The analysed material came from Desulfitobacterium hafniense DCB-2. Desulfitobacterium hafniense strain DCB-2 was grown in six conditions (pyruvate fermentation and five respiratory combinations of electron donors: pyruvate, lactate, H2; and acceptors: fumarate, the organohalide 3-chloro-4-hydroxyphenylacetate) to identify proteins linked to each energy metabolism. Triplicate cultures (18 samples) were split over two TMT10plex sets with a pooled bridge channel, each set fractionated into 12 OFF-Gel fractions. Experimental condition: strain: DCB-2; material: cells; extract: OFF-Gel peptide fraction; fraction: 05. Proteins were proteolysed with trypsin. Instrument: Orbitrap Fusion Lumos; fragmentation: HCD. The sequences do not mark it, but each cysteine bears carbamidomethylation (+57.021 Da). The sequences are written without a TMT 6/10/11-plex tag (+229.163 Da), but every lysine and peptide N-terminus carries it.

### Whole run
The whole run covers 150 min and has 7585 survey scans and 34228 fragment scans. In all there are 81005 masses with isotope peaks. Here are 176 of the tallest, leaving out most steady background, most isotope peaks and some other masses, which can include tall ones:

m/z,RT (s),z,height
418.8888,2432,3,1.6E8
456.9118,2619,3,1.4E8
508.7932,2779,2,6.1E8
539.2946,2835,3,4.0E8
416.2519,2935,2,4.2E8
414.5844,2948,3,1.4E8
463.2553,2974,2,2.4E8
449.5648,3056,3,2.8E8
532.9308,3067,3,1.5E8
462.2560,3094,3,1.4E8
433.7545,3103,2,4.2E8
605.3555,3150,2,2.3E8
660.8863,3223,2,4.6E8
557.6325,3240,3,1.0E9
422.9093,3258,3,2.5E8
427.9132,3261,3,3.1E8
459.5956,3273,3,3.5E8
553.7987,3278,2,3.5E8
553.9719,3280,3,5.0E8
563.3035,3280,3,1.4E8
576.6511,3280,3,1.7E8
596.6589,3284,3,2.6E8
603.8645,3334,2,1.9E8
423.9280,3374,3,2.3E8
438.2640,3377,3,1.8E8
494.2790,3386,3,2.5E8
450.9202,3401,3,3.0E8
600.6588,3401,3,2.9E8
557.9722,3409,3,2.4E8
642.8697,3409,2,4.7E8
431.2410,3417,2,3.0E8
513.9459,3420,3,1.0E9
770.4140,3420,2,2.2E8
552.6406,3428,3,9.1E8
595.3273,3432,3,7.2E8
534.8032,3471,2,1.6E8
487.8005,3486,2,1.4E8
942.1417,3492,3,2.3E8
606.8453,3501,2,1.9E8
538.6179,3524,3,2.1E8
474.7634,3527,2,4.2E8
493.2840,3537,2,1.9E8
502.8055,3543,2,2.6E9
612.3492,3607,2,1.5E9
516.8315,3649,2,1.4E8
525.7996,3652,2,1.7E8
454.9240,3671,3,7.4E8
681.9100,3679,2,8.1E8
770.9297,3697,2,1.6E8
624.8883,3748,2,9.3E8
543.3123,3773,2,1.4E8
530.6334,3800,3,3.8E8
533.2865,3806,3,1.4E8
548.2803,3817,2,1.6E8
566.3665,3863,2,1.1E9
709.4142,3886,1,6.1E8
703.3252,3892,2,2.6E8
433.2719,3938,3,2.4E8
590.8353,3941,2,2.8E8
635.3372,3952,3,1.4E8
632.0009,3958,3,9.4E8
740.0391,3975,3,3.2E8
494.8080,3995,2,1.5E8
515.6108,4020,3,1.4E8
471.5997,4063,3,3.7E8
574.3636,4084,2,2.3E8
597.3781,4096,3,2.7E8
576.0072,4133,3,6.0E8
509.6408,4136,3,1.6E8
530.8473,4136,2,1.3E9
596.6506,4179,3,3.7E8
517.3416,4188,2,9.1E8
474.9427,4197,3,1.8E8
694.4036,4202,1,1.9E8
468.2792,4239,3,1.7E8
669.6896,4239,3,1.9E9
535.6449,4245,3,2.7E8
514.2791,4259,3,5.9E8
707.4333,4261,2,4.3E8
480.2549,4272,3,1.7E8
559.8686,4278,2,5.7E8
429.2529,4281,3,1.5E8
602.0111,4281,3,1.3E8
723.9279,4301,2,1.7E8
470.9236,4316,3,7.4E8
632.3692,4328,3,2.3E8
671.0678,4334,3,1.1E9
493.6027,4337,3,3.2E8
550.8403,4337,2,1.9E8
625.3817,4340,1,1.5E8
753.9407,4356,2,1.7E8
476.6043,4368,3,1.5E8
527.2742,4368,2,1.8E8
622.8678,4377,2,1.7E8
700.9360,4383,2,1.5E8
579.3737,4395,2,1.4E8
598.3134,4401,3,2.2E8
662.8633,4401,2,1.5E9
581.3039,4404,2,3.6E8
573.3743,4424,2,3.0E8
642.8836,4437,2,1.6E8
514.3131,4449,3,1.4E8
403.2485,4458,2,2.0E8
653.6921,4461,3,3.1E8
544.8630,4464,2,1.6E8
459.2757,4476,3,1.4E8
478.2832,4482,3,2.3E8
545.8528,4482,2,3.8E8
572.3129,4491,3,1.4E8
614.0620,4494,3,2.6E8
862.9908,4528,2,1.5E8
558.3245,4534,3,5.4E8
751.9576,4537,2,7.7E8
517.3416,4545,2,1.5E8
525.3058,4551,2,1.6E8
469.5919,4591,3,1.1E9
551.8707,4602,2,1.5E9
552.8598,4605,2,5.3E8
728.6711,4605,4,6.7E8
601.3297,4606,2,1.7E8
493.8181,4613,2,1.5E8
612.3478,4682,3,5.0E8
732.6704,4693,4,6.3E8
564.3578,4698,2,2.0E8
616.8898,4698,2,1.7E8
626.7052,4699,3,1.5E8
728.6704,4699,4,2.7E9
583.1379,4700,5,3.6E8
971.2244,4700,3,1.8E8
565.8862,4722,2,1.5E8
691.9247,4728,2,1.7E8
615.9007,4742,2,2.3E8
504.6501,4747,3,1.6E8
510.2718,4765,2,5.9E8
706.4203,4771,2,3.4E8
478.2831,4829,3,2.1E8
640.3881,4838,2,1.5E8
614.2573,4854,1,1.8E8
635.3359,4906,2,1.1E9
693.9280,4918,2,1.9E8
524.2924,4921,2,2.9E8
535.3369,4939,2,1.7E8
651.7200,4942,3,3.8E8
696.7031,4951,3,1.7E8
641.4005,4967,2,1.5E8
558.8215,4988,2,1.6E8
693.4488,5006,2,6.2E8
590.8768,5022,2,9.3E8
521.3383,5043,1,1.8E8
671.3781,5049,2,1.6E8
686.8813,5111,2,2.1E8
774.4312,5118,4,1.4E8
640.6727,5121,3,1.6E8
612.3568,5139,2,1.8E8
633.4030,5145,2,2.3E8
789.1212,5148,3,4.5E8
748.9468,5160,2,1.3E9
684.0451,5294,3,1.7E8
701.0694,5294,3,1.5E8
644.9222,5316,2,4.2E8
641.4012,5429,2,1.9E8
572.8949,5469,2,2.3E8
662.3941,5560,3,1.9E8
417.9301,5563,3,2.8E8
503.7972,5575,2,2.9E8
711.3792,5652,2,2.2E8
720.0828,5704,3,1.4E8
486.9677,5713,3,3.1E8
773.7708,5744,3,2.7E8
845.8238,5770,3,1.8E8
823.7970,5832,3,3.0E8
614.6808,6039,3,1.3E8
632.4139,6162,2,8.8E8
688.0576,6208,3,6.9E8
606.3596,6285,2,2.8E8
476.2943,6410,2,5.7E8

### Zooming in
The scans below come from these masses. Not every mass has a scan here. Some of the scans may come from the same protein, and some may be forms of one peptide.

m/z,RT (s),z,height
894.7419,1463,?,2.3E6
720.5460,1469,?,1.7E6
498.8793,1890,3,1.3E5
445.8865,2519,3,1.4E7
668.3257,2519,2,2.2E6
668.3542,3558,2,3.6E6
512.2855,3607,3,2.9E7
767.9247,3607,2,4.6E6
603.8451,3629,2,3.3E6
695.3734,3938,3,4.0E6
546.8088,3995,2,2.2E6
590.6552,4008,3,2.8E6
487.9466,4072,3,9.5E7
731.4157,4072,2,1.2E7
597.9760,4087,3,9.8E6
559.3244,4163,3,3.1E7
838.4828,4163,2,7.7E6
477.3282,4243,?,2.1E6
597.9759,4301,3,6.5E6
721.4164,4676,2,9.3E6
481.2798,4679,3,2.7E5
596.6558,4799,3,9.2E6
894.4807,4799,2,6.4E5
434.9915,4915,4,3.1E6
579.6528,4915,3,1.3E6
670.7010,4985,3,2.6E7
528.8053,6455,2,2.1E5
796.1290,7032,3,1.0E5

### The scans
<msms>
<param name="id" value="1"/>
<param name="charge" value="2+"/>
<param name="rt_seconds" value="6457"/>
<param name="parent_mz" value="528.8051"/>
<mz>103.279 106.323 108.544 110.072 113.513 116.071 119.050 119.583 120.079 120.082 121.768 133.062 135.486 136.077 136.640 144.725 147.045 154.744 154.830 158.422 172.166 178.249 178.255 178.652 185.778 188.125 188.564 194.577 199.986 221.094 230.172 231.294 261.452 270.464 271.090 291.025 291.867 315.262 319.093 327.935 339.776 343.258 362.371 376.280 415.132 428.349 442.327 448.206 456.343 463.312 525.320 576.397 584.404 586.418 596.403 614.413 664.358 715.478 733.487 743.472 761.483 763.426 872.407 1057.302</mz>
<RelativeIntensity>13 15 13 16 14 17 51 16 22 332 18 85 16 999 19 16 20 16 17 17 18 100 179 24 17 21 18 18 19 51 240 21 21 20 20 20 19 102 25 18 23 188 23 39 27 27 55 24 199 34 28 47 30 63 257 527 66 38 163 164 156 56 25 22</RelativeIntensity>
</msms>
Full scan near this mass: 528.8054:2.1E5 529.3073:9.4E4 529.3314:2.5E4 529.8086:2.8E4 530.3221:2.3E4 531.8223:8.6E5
Peak assignments:
120.082,imm(F)
133.062,y_2
136.077,imm(Y)
221.094,internal YG
230.172,tag ion
315.262,a_1
343.258,b_1
428.349,a_2
456.343,b_2
586.418,a_4
596.403,b_4-18
614.413,b_4
733.487,a_5
743.472,b_5-18
761.483,b_5
Best hit: IIASFYGG (confidence 0.50)

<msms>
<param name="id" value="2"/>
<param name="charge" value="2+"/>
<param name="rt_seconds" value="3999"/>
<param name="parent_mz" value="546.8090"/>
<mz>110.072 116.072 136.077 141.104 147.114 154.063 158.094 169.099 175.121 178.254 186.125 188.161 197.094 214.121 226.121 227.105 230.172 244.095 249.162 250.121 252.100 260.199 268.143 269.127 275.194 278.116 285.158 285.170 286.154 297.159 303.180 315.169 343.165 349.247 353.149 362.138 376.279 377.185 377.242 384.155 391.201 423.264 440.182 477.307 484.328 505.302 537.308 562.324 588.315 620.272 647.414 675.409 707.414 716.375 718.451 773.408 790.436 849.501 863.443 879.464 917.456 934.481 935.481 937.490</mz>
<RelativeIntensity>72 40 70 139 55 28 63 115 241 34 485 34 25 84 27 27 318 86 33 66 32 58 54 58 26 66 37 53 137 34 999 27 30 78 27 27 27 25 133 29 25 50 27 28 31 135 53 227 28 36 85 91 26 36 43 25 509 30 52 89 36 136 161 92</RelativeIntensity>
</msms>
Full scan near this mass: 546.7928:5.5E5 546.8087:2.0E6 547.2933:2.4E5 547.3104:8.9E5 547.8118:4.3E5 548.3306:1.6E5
Peak assignments:
158.094,y_1-17
175.121,y_1
230.172,tag ion
244.095,internal DQ
285.170,y_2-18
286.154,y_2-17
303.180,y_2
349.247,a_1
377.242,b_1
477.307,a_2
505.302,b_2
562.324,b_3
588.315,y_5
647.414,a_4
675.409,b_4
716.375,y_6
773.408,b_5-17
790.436,b_5
Best hit: FQGIDQR (confidence 0.99)

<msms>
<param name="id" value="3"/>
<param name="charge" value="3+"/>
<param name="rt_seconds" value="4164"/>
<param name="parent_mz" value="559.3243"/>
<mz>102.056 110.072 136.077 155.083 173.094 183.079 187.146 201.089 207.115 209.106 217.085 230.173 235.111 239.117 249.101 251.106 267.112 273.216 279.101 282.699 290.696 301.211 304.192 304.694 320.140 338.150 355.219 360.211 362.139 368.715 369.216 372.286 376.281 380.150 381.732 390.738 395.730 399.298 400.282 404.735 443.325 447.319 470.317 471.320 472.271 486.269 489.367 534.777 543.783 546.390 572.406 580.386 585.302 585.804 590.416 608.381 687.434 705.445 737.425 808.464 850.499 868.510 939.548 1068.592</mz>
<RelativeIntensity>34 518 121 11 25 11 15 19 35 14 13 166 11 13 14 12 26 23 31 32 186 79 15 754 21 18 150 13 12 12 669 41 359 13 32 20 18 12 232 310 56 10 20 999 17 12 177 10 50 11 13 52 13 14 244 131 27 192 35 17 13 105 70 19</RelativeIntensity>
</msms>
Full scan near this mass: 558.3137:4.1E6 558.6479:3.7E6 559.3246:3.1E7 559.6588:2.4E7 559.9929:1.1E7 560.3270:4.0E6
Peak assignments:
102.056,imm(E)
110.072,imm(H)
136.077,imm(Y)
173.094,internal EA-28
183.079,internal EA-18
201.089,internal EA
207.115,internal AY-28
209.106,internal AH
217.085,internal DT
230.173,tag ion
235.111,internal AY
239.117,internal HE-28
249.101,internal HE-18
251.106,internal YD-28
267.112,internal HE
273.216,a_1
279.101,internal YD
301.211,b_1
304.694,b_4^2
320.140,internal AHE-18
338.150,internal AHE
360.211,b_5-18^2
362.139,internal YDT-18
369.216,b_5^2
372.286,a_2
376.281,y_1
380.150,internal YDT
395.730,b_6-18^2
400.282,b_2
404.735,b_6^2
443.325,a_3
471.320,b_3
486.269,b_7^2
489.367,y_2
534.777,b_8-18^2
543.783,b_8^2
572.406,y_3-18
580.386,a_4
585.302,b_9-18^2
585.804,b_9-18^2 isotope
590.416,y_3
608.381,b_4
687.434,y_4-18
705.445,y_4
737.425,b_5
808.464,b_6
850.499,y_5-18
868.510,y_5
939.548,y_6
1068.592,y_7
Best hit: AVAHEAYDTLK (confidence 0.99)

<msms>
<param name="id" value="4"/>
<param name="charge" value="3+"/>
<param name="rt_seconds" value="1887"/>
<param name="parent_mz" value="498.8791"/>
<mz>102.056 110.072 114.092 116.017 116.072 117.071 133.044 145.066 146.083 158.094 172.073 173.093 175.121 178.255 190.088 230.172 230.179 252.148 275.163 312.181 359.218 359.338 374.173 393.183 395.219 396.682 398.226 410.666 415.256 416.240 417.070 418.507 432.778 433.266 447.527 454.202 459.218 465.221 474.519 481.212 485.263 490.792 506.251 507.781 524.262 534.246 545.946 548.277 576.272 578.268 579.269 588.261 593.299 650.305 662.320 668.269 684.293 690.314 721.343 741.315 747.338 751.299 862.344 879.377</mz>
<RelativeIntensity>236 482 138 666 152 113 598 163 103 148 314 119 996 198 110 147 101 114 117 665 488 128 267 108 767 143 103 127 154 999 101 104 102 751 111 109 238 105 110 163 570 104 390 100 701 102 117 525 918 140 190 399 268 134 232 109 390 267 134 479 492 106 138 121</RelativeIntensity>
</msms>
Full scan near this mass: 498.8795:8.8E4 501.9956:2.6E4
Peak assignments:
102.056,imm(E)
110.072,imm(H)
133.044,imm(C(cam))
158.094,y_1-17
175.121,y_1
230.172,tag ion
312.181,y_2
359.218,b_1
395.219,y_3-64
398.226,b_2-18
416.240,b_2
459.218,y_3
524.262,y_4-64
548.277,a_3
576.272,b_3
588.261,y_4
662.320,a_4
684.293,y_5-64
690.314,b_4
741.315,y_6-64
747.338,b_5
Best hit: EGCNGCEM[Oxidation]HR (confidence 0.99)

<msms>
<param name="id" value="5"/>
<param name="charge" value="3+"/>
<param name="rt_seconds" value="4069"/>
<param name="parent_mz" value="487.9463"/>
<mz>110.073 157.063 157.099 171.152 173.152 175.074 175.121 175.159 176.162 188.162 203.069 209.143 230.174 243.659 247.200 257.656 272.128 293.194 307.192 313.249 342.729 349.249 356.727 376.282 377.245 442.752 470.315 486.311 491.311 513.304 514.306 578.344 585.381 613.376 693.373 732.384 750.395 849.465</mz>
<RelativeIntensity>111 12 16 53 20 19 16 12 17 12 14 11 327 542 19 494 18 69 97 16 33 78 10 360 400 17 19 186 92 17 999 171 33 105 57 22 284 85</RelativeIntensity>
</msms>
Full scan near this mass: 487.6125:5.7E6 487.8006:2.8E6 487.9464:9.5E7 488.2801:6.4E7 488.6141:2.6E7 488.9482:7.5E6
Peak assignments:
110.073,imm(H)
157.099,internal VG
175.074,internal DS-28
203.069,internal DS
230.174,tag ion
257.656,b_2^2
272.128,internal VGD
307.192,b_3^2
349.249,a_1
356.727,b_4^2
376.282,y_1
377.245,b_1
442.752,b_6^2
486.311,a_2
491.311,y_2
514.306,b_2
578.344,y_3
585.381,a_3
613.376,b_3
693.373,y_4
732.384,y_5-18
750.395,y_5
849.465,y_6
Best hit: FHVVGDSDK (confidence 0.99)

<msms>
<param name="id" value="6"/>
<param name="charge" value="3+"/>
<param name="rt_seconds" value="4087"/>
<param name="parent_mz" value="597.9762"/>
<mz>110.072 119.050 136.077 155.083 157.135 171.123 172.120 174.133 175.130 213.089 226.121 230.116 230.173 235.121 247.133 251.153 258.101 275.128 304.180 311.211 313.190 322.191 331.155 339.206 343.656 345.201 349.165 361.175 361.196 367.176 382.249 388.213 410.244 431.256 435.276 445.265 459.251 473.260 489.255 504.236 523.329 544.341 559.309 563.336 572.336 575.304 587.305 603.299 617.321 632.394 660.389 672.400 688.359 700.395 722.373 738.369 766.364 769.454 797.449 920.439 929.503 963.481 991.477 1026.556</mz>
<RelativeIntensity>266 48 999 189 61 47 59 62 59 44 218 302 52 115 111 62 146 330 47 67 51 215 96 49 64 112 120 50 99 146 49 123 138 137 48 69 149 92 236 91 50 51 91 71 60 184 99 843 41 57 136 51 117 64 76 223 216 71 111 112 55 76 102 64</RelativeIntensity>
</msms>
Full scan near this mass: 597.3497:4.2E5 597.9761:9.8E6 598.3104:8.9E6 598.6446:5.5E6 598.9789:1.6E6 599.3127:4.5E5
Peak assignments: none
Best hit: none found

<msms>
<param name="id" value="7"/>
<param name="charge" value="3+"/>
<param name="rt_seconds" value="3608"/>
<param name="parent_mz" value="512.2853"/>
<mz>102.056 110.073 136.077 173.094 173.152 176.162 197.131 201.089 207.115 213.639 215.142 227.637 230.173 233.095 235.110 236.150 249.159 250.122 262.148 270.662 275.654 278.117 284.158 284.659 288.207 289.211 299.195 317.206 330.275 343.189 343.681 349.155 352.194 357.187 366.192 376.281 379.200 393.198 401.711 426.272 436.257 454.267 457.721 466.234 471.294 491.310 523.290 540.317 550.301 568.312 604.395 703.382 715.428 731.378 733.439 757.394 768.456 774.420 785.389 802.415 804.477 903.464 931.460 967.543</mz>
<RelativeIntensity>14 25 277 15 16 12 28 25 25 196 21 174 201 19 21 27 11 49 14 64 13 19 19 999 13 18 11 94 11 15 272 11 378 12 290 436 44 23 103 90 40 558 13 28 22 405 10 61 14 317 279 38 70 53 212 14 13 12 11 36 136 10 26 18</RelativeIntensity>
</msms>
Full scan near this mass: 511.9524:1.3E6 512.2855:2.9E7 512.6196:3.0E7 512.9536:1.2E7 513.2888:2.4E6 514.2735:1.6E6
Peak assignments:
102.056,imm(E)
110.073,imm(H)
136.077,imm(Y)
173.094,internal AE-28
201.089,internal AE
207.115,internal YA-28
227.637,b_2^2
230.173,tag ion
235.110,internal YA
250.122,internal NY-28
275.654,b_3-18^2
278.117,internal NY
284.659,b_3^2
289.211,a_1
317.206,b_1
349.155,internal NYA
357.187,b_4-18^2
366.192,b_4^2
376.281,y_1
393.198,b_5-17^2
401.711,b_5^2
426.272,a_2
436.257,b_2-18
454.267,b_2
457.721,b_6-17^2
466.234,b_6^2
491.310,y_2
540.317,a_3
550.301,b_3-18
568.312,b_3
604.395,y_3
703.382,a_4
715.428,y_4-18
731.378,b_4
733.439,y_4
774.420,a_5
785.389,b_5-17
802.415,b_5
804.477,y_5
903.464,a_6
931.460,b_6
967.543,y_6
Best hit: SHNYAELDK (confidence 0.99)

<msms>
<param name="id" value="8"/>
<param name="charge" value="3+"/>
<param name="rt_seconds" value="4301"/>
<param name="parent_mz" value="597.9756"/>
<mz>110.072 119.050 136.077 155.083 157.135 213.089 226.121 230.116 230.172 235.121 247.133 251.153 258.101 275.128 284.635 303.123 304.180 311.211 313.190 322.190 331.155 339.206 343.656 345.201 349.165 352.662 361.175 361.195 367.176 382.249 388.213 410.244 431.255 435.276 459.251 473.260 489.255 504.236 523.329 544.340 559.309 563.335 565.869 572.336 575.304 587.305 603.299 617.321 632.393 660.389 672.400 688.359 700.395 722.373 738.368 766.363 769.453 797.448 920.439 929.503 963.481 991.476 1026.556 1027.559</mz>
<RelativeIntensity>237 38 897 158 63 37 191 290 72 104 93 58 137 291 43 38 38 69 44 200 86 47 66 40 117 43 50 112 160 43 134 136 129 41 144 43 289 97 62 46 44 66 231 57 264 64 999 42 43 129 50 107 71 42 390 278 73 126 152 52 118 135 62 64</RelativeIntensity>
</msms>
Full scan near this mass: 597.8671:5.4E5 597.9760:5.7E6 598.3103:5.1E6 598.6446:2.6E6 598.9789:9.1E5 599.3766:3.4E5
Peak assignments: none
Best hit: unidentified

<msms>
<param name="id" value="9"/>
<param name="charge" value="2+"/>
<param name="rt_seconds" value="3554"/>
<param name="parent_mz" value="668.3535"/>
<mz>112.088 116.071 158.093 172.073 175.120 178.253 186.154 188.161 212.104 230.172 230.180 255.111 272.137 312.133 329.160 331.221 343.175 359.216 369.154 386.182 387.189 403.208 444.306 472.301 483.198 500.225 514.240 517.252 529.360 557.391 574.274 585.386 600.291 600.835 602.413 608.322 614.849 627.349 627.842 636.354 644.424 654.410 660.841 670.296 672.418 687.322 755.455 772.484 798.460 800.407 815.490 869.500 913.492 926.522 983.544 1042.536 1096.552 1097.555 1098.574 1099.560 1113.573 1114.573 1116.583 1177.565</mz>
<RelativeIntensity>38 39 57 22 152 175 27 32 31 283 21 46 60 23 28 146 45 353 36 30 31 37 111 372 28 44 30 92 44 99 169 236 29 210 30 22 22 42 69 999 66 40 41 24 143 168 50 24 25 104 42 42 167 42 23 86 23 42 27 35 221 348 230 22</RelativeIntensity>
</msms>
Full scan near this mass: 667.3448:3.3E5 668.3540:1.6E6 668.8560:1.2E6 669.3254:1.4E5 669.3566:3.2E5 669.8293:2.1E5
Peak assignments:
112.088,imm(R-17)
158.093,y_1-17
175.120,y_1
230.172,tag ion
272.137,y_2-17
329.160,y_3-17
331.221,a_1
359.216,b_1
386.182,y_4-17
403.208,y_4
444.306,a_2
472.301,b_2
500.225,y_5-17
517.252,y_5
557.391,a_3
585.386,b_3
600.291,y_6-64
636.354,prec-64^2
644.424,a_4
654.410,b_4-18
672.418,b_4
687.322,y_7-64
755.455,b_5-64
800.407,y_8-64
869.500,b_6-64
913.492,y_9-64
926.522,b_7-64
983.544,b_8-64
Best hit: ELISM[Oxidation]NGGNR (confidence 0.99)

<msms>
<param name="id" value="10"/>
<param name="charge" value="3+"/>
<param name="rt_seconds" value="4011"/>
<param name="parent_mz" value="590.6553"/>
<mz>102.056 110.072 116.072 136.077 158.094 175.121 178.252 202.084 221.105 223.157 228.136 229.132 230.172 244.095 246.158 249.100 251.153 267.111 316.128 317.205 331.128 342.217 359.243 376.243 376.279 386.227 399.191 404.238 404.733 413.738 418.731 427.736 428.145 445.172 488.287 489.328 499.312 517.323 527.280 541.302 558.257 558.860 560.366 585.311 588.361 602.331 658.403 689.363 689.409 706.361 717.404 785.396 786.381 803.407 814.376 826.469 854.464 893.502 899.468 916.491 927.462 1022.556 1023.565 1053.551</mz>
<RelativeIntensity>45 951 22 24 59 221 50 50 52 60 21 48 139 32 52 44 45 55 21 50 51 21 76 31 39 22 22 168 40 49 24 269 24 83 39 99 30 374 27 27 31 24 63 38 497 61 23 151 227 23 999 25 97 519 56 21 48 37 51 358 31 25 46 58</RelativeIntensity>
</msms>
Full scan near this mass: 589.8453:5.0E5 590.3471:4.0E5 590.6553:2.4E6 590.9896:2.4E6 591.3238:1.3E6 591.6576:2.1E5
Peak assignments:
102.056,imm(E)
110.072,imm(H)
158.094,y_1-17
175.121,y_1
202.084,internal NS
223.157,internal HL-28
228.136,internal LN
229.132,y_2-17
230.172,tag ion
244.095,internal NE
246.158,y_2
249.100,internal EH-18
251.153,internal HL
267.111,internal EH
316.128,internal NSN
317.205,b_1
331.128,internal SNE
342.217,y_3-17
359.243,y_3
376.243,a_2
386.227,b_2-18
404.238,b_2
418.731,b_6-18^2
427.736,b_6^2
445.172,internal NSNE
488.287,y_4
489.328,a_3
499.312,b_3-18
517.323,b_3
527.280,y_9^2
541.302,b_8^2
560.366,a_4
588.361,b_4
602.331,y_5
689.363,y_6
689.409,a_5
706.361,b_11^2
717.404,b_5
785.396,y_7-18
786.381,y_7-17
803.407,y_7
826.469,a_6
854.464,b_6
899.468,y_8-17
916.491,y_8
1053.551,y_9
Best hit: SSLAEHLNSNEIAR (confidence 0.99)

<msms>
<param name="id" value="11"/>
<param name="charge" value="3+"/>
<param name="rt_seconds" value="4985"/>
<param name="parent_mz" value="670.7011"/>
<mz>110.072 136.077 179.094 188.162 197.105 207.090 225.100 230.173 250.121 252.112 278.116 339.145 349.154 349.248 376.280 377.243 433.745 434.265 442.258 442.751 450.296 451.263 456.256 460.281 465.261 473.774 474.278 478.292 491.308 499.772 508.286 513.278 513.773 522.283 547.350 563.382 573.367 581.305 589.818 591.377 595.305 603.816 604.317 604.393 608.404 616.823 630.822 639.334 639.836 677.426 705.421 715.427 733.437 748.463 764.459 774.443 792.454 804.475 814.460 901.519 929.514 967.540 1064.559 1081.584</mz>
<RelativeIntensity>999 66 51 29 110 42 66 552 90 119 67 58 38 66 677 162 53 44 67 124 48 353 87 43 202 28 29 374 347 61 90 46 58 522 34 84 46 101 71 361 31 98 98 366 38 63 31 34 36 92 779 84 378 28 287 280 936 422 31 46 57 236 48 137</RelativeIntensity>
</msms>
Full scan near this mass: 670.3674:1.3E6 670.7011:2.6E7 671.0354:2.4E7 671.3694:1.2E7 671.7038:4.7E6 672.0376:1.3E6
Relative to scan 7, this peptide measures about 475.25 Da heavier. Recurring here: scan 7's y_1, y_2, y_3, y_4, y_5 and y_6. Shifted by that mass, divided by the ion's charge: that scan's b_1 to 792.454 (b_5 here), b_2 to 929.514 (b_6 here), b_2^2 to 465.261 (b_6^2 here), b_3^2 to 522.283 (b_7^2 here), b_4^2 to 603.816 (b_8^2 here).
Peak assignments:
110.072,imm(H)
136.077,imm(Y)
197.105,internal SH-28
207.090,internal SH-18
225.100,internal SH
230.173,tag ion
250.121,internal NY-28
252.112,internal HN
278.116,internal NY
339.145,internal NSH
349.154,internal NYA
349.248,a_1
376.280,y_1
377.243,b_1
450.296,a_2
456.256,b_6-18^2
460.281,b_2-18
465.261,b_6^2
474.278,y_2-17
478.292,b_2
491.308,y_2
513.278,b_7-18^2
513.773,b_7-17^2
522.283,b_7^2
563.382,a_3
573.367,b_3-18
591.377,b_3
595.305,b_8-17^2
603.816,b_8^2
604.317,b_8^2 isotope
604.393,y_3
630.822,b_9-17^2
639.334,b_9^2
639.836,b_9^2 isotope
677.426,a_4
705.421,b_4
715.427,y_4-18
733.437,y_4
764.459,a_5
774.443,b_5-18
792.454,b_5
804.475,y_5
901.519,a_6
929.514,b_6
967.540,y_6
1064.559,y_7-17
1081.584,y_7
Best hit: FTINSHNYAELDK (confidence 0.99)

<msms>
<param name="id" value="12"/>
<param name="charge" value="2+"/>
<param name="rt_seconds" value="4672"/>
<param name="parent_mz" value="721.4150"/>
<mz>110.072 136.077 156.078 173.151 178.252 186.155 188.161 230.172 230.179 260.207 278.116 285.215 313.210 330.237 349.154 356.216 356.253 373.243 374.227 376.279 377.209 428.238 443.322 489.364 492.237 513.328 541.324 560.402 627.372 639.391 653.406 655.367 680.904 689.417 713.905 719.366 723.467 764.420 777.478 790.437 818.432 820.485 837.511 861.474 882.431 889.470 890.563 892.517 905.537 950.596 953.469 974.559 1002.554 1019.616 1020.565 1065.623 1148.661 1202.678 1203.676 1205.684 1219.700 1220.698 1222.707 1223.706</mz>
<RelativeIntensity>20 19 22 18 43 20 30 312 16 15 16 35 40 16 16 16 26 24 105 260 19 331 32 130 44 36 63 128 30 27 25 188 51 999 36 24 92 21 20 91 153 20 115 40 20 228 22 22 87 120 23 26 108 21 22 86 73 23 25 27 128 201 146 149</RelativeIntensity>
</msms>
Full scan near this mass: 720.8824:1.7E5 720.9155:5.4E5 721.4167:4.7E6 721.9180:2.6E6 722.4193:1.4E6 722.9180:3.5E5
Peak assignments:
136.077,imm(Y)
230.172,tag ion
349.154,internal NYA
376.279,y_1
377.209,b_1
428.238,b_2-64
489.364,y_2
492.237,b_2
541.324,b_3-64
560.402,y_3
655.367,b_4-64
689.417,prec-64^2
719.366,b_4
723.467,y_4
818.432,b_5-64
820.485,y_5-17
837.511,y_5
882.431,b_5
889.470,b_6-64
950.596,y_6
953.469,b_6
1002.554,b_7-64
1065.623,y_7
Best hit: M[Oxidation]DINYAIK (confidence 0.99)

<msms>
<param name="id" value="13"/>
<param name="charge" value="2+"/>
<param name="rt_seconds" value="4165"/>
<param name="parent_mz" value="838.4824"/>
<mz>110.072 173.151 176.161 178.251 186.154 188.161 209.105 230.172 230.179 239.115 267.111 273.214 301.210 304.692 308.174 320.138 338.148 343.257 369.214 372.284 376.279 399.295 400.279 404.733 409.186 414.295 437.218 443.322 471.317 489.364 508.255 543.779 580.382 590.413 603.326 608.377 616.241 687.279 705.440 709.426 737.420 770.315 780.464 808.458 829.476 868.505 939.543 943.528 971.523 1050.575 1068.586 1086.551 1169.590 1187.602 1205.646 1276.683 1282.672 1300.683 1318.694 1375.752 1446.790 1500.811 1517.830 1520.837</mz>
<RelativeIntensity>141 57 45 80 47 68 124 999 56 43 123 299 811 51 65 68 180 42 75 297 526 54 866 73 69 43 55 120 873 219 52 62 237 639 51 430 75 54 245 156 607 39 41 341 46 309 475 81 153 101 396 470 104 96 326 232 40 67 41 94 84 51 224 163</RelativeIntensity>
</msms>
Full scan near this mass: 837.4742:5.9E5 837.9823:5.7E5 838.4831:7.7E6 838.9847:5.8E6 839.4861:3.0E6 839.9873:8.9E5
Same neutral mass as scan 3, at another charge and at about the same time. Recurring here: scan 3's b_8^2, y_1, y_2, y_3, y_4, y_5, y_6 and y_7.
Peak assignments:
110.072,imm(H)
209.105,internal AH
230.172,tag ion
239.115,internal HE-28
267.111,internal HE
273.214,a_1
301.210,b_1
308.174,internal VAH
320.138,internal AHE-18
338.148,internal AHE
369.214,b_5^2
372.284,a_2
376.279,y_1
400.279,b_2
404.733,b_6^2
409.186,internal AHEA
437.218,internal VAHE
443.322,a_3
471.317,b_3
489.364,y_2
543.779,b_8^2
580.382,a_4
590.413,y_3
603.326,y_8^2
608.377,b_4
705.440,y_4
709.426,a_5
737.420,b_5
780.464,a_6
808.458,b_6
829.476,prec-18^2
868.505,y_5
939.543,y_6
943.528,a_7
971.523,b_7
1050.575,y_7-18
1068.586,y_7
1086.551,b_8
1169.590,b_9-18
1187.602,b_9
1205.646,y_8
1276.683,y_9
1282.672,b_10-18
1300.683,b_10
1375.752,y_10
Best hit: AVAHEAYDTLK (confidence 0.99)

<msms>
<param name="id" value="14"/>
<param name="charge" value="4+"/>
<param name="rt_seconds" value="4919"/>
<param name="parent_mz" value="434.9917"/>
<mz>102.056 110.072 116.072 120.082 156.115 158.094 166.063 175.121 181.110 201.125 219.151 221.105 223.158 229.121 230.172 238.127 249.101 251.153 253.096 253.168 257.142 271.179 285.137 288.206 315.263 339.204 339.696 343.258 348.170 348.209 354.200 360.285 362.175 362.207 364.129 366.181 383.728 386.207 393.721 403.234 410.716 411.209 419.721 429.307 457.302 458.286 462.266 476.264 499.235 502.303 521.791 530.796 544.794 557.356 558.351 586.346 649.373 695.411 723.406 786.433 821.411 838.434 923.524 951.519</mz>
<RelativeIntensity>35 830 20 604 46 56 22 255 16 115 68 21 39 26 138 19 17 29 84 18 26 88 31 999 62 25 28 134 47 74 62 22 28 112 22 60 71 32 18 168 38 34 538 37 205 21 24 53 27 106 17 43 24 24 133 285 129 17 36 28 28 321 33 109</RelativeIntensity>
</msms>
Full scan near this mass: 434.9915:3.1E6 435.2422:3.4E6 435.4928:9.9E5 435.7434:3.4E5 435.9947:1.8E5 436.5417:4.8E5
Peak assignments:
102.056,imm(E)
110.072,imm(H)
120.082,imm(F)
158.094,y_1-17
175.121,y_1
201.125,internal DL-28
223.158,internal LH-28
229.121,internal DL
230.172,tag ion
251.153,internal LH
253.096,internal HD
257.142,internal HF-28
271.179,y_2-17
285.137,internal HF
288.206,y_2
315.263,a_1
343.258,b_1
362.175,internal FVD
362.207,b_4^2
366.181,internal HDL
386.207,y_3-17
393.721,y_6^2
403.234,y_3
410.716,b_5-18^2
411.209,b_5-17^2
419.721,b_5^2
429.307,a_2
457.302,b_2
476.264,b_6^2
499.235,internal HFVD
502.303,y_4
544.794,b_7^2
558.351,a_3
586.346,b_3
649.373,y_5
695.411,a_4
723.406,b_4
786.433,y_6
821.411,b_5-17
838.434,b_5
923.524,a_6
951.519,b_6
Best hit: LNEHDLHFVDIR (confidence 0.99)

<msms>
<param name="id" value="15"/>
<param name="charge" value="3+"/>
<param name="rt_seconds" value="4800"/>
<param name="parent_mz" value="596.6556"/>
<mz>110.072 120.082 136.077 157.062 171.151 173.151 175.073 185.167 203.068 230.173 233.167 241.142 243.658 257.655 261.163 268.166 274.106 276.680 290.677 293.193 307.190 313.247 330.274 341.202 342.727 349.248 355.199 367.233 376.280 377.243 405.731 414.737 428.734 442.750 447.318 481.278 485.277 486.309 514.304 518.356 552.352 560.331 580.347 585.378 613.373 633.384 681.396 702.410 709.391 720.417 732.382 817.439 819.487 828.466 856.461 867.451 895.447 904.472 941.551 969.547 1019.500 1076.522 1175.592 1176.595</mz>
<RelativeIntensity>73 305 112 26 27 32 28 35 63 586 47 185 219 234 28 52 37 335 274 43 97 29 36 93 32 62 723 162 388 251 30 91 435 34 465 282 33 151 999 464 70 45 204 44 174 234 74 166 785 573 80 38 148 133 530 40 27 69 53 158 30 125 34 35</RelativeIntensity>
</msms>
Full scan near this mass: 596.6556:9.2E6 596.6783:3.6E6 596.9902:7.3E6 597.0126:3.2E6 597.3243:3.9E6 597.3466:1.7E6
Against scan 5, the neutral mass is about 326.13 Da heavier. Shared peaks include scan 5's b_1, b_2, b_2^2, b_3, b_3^2 and b_6^2. Shifted by that mass: that scan's y_1 to 702.410 (y_3 here), y_2 to 817.439 (y_4 here), y_3 to 904.472 (y_5 here), y_4 to 1019.500 (y_6 here), y_5 to 1076.522 (y_7 here).
Peak assignments:
110.072,imm(H)
120.082,imm(F)
136.077,imm(Y)
230.173,tag ion
257.655,b_2^2
307.190,b_3^2
349.248,a_1
377.243,b_1
442.750,b_6^2
486.309,a_2
514.304,b_2
560.331,internal SDK
585.378,a_3
613.373,b_3
702.410,y_3
817.439,y_4
904.472,y_5
1019.500,y_6
1076.522,y_7
1175.592,y_8
1176.595,y_8 isotope
Best hit: FHVVGDSDKYY (confidence 0.99)

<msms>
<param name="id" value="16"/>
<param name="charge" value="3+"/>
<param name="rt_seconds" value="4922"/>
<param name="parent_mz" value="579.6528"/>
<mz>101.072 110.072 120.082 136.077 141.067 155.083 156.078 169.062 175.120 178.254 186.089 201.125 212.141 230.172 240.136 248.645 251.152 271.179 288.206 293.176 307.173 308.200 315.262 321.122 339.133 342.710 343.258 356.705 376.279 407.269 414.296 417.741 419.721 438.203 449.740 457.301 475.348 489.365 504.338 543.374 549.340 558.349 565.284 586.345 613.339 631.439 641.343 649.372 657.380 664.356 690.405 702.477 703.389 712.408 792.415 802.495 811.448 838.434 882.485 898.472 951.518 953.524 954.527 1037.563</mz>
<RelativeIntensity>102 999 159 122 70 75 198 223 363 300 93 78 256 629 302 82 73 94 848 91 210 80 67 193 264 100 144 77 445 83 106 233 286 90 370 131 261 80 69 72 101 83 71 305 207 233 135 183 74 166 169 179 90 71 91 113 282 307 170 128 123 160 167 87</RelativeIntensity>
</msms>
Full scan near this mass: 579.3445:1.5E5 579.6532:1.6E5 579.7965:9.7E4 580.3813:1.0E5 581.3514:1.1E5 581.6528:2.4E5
The same neutral mass as scan 14, in a different charge state and at about the same time. Recurring here: scan 14's b_2, b_3, b_5, b_5^2, b_6, y_1, y_2 and y_5.
Peak assignments:
110.072,imm(H)
120.082,imm(F)
175.120,y_1
230.172,tag ion
271.179,y_2-17
288.206,y_2
315.262,a_1
343.258,b_1
419.721,b_5^2
457.301,b_2
558.349,a_3
586.345,b_3
649.372,y_5
838.434,b_5
882.485,y_7-17
951.518,b_6
Best hit: LNEHDLHFVDIR (confidence 0.99)

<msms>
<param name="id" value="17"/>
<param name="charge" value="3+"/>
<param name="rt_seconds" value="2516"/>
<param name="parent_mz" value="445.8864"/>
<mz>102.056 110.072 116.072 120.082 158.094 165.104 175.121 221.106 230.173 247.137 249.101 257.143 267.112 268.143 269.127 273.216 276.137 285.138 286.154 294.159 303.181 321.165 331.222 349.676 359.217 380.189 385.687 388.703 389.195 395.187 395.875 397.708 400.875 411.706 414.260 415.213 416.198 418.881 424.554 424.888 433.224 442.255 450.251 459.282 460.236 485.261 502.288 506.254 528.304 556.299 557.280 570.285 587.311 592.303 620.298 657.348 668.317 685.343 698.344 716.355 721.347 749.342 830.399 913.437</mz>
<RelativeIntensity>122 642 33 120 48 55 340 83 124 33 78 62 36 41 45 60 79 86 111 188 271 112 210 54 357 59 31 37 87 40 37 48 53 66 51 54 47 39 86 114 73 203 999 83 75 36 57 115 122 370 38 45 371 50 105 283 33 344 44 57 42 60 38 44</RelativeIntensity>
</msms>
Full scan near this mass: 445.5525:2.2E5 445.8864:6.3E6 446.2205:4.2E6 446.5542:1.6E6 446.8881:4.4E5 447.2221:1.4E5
Peak assignments:
102.056,imm(E)
110.072,imm(H)
120.082,imm(F)
158.094,y_1-17
175.121,y_1
230.173,tag ion
249.101,internal EH-18
257.143,internal HF-28
267.112,internal EH
276.137,internal FQ
285.138,internal HF
286.154,y_2-17
294.159,y_4^2
303.181,y_2
331.222,a_1
349.676,y_5-18^2
359.217,b_1
424.554,prec-64^3
424.888,prec-64^3 isotope
433.224,y_3-17
442.255,b_2-64
450.251,y_3
506.254,b_2
556.299,b_3-64
570.285,y_4-17
587.311,y_4
592.303,a_3
620.298,b_3
685.343,b_4-64
698.344,y_5-18
716.355,y_5
721.347,a_4
749.342,b_4
830.399,y_6
913.437,y_7-64
Best hit: EM[Oxidation]NEHFQR (confidence 0.99)

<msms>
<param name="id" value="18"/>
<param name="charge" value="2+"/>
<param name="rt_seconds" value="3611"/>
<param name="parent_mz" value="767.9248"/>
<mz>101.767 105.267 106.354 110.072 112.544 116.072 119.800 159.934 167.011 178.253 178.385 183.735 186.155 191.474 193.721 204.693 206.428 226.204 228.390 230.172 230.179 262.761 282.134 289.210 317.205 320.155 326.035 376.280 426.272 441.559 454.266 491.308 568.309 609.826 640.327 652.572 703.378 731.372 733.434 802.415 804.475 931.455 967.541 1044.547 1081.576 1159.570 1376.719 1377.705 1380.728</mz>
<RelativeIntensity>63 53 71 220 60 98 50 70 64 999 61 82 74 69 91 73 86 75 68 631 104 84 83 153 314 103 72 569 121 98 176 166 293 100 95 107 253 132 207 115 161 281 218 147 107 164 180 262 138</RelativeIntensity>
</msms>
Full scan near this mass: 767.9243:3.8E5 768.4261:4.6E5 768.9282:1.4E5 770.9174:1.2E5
The same neutral mass as scan 7, at another charge and at about the same time. The peaks in common include scan 7's b_4, b_5, b_6, y_1, y_2, y_4, y_5 and y_6.
Peak assignments:
110.072,imm(H)
230.172,tag ion
289.210,a_1
317.205,b_1
376.280,y_1
426.272,a_2
454.266,b_2
491.308,y_2
568.309,b_3
609.826,y_8^2
703.378,a_4
731.372,b_4
733.434,y_4
802.415,b_5
804.475,y_5
931.455,b_6
967.541,y_6
1044.547,b_7
1081.576,y_7
1159.570,b_8
Best hit: SHNYAELDK (confidence 0.99)

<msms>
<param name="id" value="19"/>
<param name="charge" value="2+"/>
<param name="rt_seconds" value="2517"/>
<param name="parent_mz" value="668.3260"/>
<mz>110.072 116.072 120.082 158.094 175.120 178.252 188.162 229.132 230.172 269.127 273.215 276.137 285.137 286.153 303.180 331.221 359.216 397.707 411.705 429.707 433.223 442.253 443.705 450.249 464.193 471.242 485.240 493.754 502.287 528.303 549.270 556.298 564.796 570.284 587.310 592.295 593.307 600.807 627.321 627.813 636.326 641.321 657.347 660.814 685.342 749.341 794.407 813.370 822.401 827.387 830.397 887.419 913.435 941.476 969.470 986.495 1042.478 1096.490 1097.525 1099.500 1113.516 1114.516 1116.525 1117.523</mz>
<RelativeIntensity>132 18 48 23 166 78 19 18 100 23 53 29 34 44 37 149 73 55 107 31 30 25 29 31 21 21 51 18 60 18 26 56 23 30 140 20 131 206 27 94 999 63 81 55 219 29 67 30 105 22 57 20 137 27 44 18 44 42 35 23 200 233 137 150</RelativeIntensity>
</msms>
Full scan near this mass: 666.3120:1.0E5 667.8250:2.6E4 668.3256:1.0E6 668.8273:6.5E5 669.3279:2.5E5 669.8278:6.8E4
Same neutral mass as scan 17, at another charge and at about the same time. The peaks in common include scan 17's b_1, b_4, y_1, y_2, y_3, y_4 and y_6.
Peak assignments:
110.072,imm(H)
120.082,imm(F)
158.094,y_1-17
175.120,y_1
230.172,tag ion
286.153,y_2-17
303.180,y_2
331.221,a_1
359.216,b_1
433.223,y_3-17
442.253,b_2-64
443.705,b_5^2
450.249,y_3
556.298,b_3-64
570.284,y_4-17
587.310,y_4
592.295,a_3
636.326,prec-64^2
685.342,b_4-64
749.341,b_4
813.370,y_6-17
822.401,b_5-64
830.397,y_6
913.435,y_7-64
969.470,b_6-64
1097.525,b_7-64
Best hit: EM[Oxidation]NEHFQR (confidence 0.99)

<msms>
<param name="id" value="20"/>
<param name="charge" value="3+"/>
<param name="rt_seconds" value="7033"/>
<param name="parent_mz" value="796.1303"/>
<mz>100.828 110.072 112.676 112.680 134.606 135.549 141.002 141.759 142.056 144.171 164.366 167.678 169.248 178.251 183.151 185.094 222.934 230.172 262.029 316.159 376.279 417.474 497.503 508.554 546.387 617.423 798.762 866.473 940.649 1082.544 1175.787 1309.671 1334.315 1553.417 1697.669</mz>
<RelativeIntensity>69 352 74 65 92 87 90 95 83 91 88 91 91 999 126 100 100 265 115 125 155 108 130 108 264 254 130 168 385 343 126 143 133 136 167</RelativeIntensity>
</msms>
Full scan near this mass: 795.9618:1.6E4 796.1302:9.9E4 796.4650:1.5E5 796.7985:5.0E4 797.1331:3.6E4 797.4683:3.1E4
Peak assignments:
110.072,imm(H)
230.172,tag ion
376.279,y_1
546.387,y_3
617.423,y_4
866.473,b_5
940.649,y_7
1082.544,b_7
1309.671,b_9
Best hit: FGEIW[Trp->Kynurenin]TDLNHPILAGLK (confidence 0.35)

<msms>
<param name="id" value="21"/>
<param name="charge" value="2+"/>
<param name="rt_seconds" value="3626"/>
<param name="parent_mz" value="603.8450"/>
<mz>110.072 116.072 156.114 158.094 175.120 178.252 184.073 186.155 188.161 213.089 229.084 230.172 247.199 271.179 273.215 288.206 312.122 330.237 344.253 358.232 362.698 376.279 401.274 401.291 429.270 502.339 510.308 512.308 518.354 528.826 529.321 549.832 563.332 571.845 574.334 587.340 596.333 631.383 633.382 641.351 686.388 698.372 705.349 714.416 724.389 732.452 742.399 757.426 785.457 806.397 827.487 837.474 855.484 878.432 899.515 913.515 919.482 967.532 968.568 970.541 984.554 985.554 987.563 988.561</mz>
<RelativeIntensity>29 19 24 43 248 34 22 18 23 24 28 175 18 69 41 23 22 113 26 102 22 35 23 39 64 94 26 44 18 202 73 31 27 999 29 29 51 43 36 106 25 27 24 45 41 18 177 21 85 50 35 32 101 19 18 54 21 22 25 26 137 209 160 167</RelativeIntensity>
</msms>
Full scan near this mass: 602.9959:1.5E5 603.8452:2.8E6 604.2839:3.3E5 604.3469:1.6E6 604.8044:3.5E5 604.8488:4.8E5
Peak assignments:
158.094,y_1-17
175.120,y_1
230.172,tag ion
271.179,y_2-17
288.206,y_2
330.237,a_1
358.232,b_1
401.274,a_2
401.291,y_3
429.270,b_2
502.339,y_4
512.308,b_3-64
571.845,prec-64^2
631.383,y_5
641.351,b_4-64
705.349,b_4
714.416,y_6-64
742.399,b_5-64
785.457,y_7-64
806.397,b_5
855.484,b_6-64
919.482,b_6
968.568,b_7-64
Best hit: QAM[Oxidation]ETIIR (confidence 0.99)

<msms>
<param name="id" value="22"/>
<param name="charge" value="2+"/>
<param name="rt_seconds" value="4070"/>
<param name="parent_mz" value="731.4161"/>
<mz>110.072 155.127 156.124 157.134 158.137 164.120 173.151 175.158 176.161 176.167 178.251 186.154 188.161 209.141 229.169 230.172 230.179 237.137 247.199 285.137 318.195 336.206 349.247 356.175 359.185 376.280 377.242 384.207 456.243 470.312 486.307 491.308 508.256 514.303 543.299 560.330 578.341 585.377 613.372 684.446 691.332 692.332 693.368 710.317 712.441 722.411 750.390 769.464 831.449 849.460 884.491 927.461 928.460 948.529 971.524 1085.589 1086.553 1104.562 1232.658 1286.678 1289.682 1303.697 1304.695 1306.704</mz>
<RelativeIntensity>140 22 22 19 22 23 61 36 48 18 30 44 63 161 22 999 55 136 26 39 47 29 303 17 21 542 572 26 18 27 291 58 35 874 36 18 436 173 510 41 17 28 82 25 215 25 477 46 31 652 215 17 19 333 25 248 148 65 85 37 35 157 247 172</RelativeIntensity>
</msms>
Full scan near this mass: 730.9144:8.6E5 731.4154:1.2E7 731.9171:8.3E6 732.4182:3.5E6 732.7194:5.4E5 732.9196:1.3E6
The same neutral mass as scan 5, in a different charge state and at about the same time. Shared peaks include scan 5's b_2, b_3, y_1, y_2, y_3, y_4, y_5 and y_6.
Peak assignments:
110.072,imm(H)
209.141,internal HV-28
230.172,tag ion
237.137,internal HV
336.206,internal HVV
349.247,a_1
376.280,y_1
377.242,b_1
486.307,a_2
491.308,y_2
514.303,b_2
543.299,y_8^2
560.330,y_3-18
578.341,y_3
585.377,a_3
613.372,b_3
684.446,a_4
693.368,y_4
712.441,b_4
722.411,prec-18^2
750.390,y_5
769.464,b_5
831.449,y_6-18
849.460,y_6
884.491,b_6
948.529,y_7
971.524,b_7
1085.589,y_8
1086.553,b_8
Best hit: FHVVGDSDK (confidence 0.99)

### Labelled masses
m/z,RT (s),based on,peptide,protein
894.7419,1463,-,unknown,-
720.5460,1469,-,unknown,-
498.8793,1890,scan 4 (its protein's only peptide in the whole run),EGCNGCEM[Oxidation]HR,Hydrogenase large subunit domain protein (B8FYG9) (rests on one peptide)
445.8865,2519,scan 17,EM[Oxidation]NEHFQR,t-SNARE coiled-coil homology domain-containing protein (B8FRE1)
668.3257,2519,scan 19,EM[Oxidation]NEHFQR,t-SNARE coiled-coil homology domain-containing protein (B8FRE1)
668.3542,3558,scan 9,ELISM[Oxidation]NGGNR,Mycofactocin maturase MftC (B8G2M0)
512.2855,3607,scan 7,SHNYAELDK,Mycofactocin maturase MftC (B8G2M0)
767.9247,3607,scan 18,SHNYAELDK,Mycofactocin maturase MftC (B8G2M0)
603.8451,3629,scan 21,QAM[Oxidation]ETIIR,Mycofactocin maturase MftC (B8G2M0)
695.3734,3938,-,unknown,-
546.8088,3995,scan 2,FQGIDQR,t-SNARE coiled-coil homology domain-containing protein (B8FRE1)
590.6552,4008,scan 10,SSLAEHLNSNEIAR,"PAS modulated sigma54 specific transcriptional regulator, Fis family (B8FUC3)"
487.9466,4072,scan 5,FHVVGDSDK,Uncharacterized protein (B8G0P4)
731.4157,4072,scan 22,FHVVGDSDK,Uncharacterized protein (B8G0P4)
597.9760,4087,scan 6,unknown,-
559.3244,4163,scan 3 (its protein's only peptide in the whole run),AVAHEAYDTLK,Fatty acid biosynthesis transcriptional regulator (B8FRS8) (rests on one peptide)
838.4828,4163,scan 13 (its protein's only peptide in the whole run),AVAHEAYDTLK,Fatty acid biosynthesis transcriptional regulator (B8FRS8) (rests on one peptide)
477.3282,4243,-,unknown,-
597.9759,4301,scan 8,unknown,-
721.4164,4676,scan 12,M[Oxidation]DINYAIK,Uncharacterized protein (B8G0P4)
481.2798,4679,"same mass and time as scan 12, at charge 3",M[Oxidation]DINYAIK,Uncharacterized protein (B8G0P4)
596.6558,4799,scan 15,FHVVGDSDKYY,Uncharacterized protein (B8G0P4)
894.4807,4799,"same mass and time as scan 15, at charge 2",FHVVGDSDKYY,Uncharacterized protein (B8G0P4)
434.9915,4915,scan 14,LNEHDLHFVDIR,t-SNARE coiled-coil homology domain-containing protein (B8FRE1)
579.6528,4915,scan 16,LNEHDLHFVDIR,t-SNARE coiled-coil homology domain-containing protein (B8FRE1)
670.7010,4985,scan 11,FTINSHNYAELDK,Mycofactocin maturase MftC (B8G2M0)
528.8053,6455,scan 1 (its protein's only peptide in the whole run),IIASFYGG (only a guess),"amj, if the peptide is right (rests on one peptide)"
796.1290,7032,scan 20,FGEIW[Trp->Kynurenin]TDLNHPILAGLK (only a guess),"Mycofactocin maturase MftC (B8G2M0), if the peptide is right"

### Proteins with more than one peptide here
- Scans 2, 14, 16, 17 and 19: 3 peptides of t-SNARE coiled-coil homology domain-containing protein (Dhaf_2019, B8FRE1). These scans cover residues 16-23, 28-34 and 42-53 of its 105 residues.
- Scans 5, 12, 15 and 22: 3 peptides of Uncharacterized protein (Dhaf_0245, B8G0P4). These scans cover residues 1-8 and 46-56 of its 149 residues.
- Scans 7, 9, 11, 18 and 21: 4 peptides of Mycofactocin maturase MftC (Dhaf_3352, B8G2M0). These scans cover residues 181-193, 232-239 and 282-291 of its 391 residues. Scan 20 may belong here too.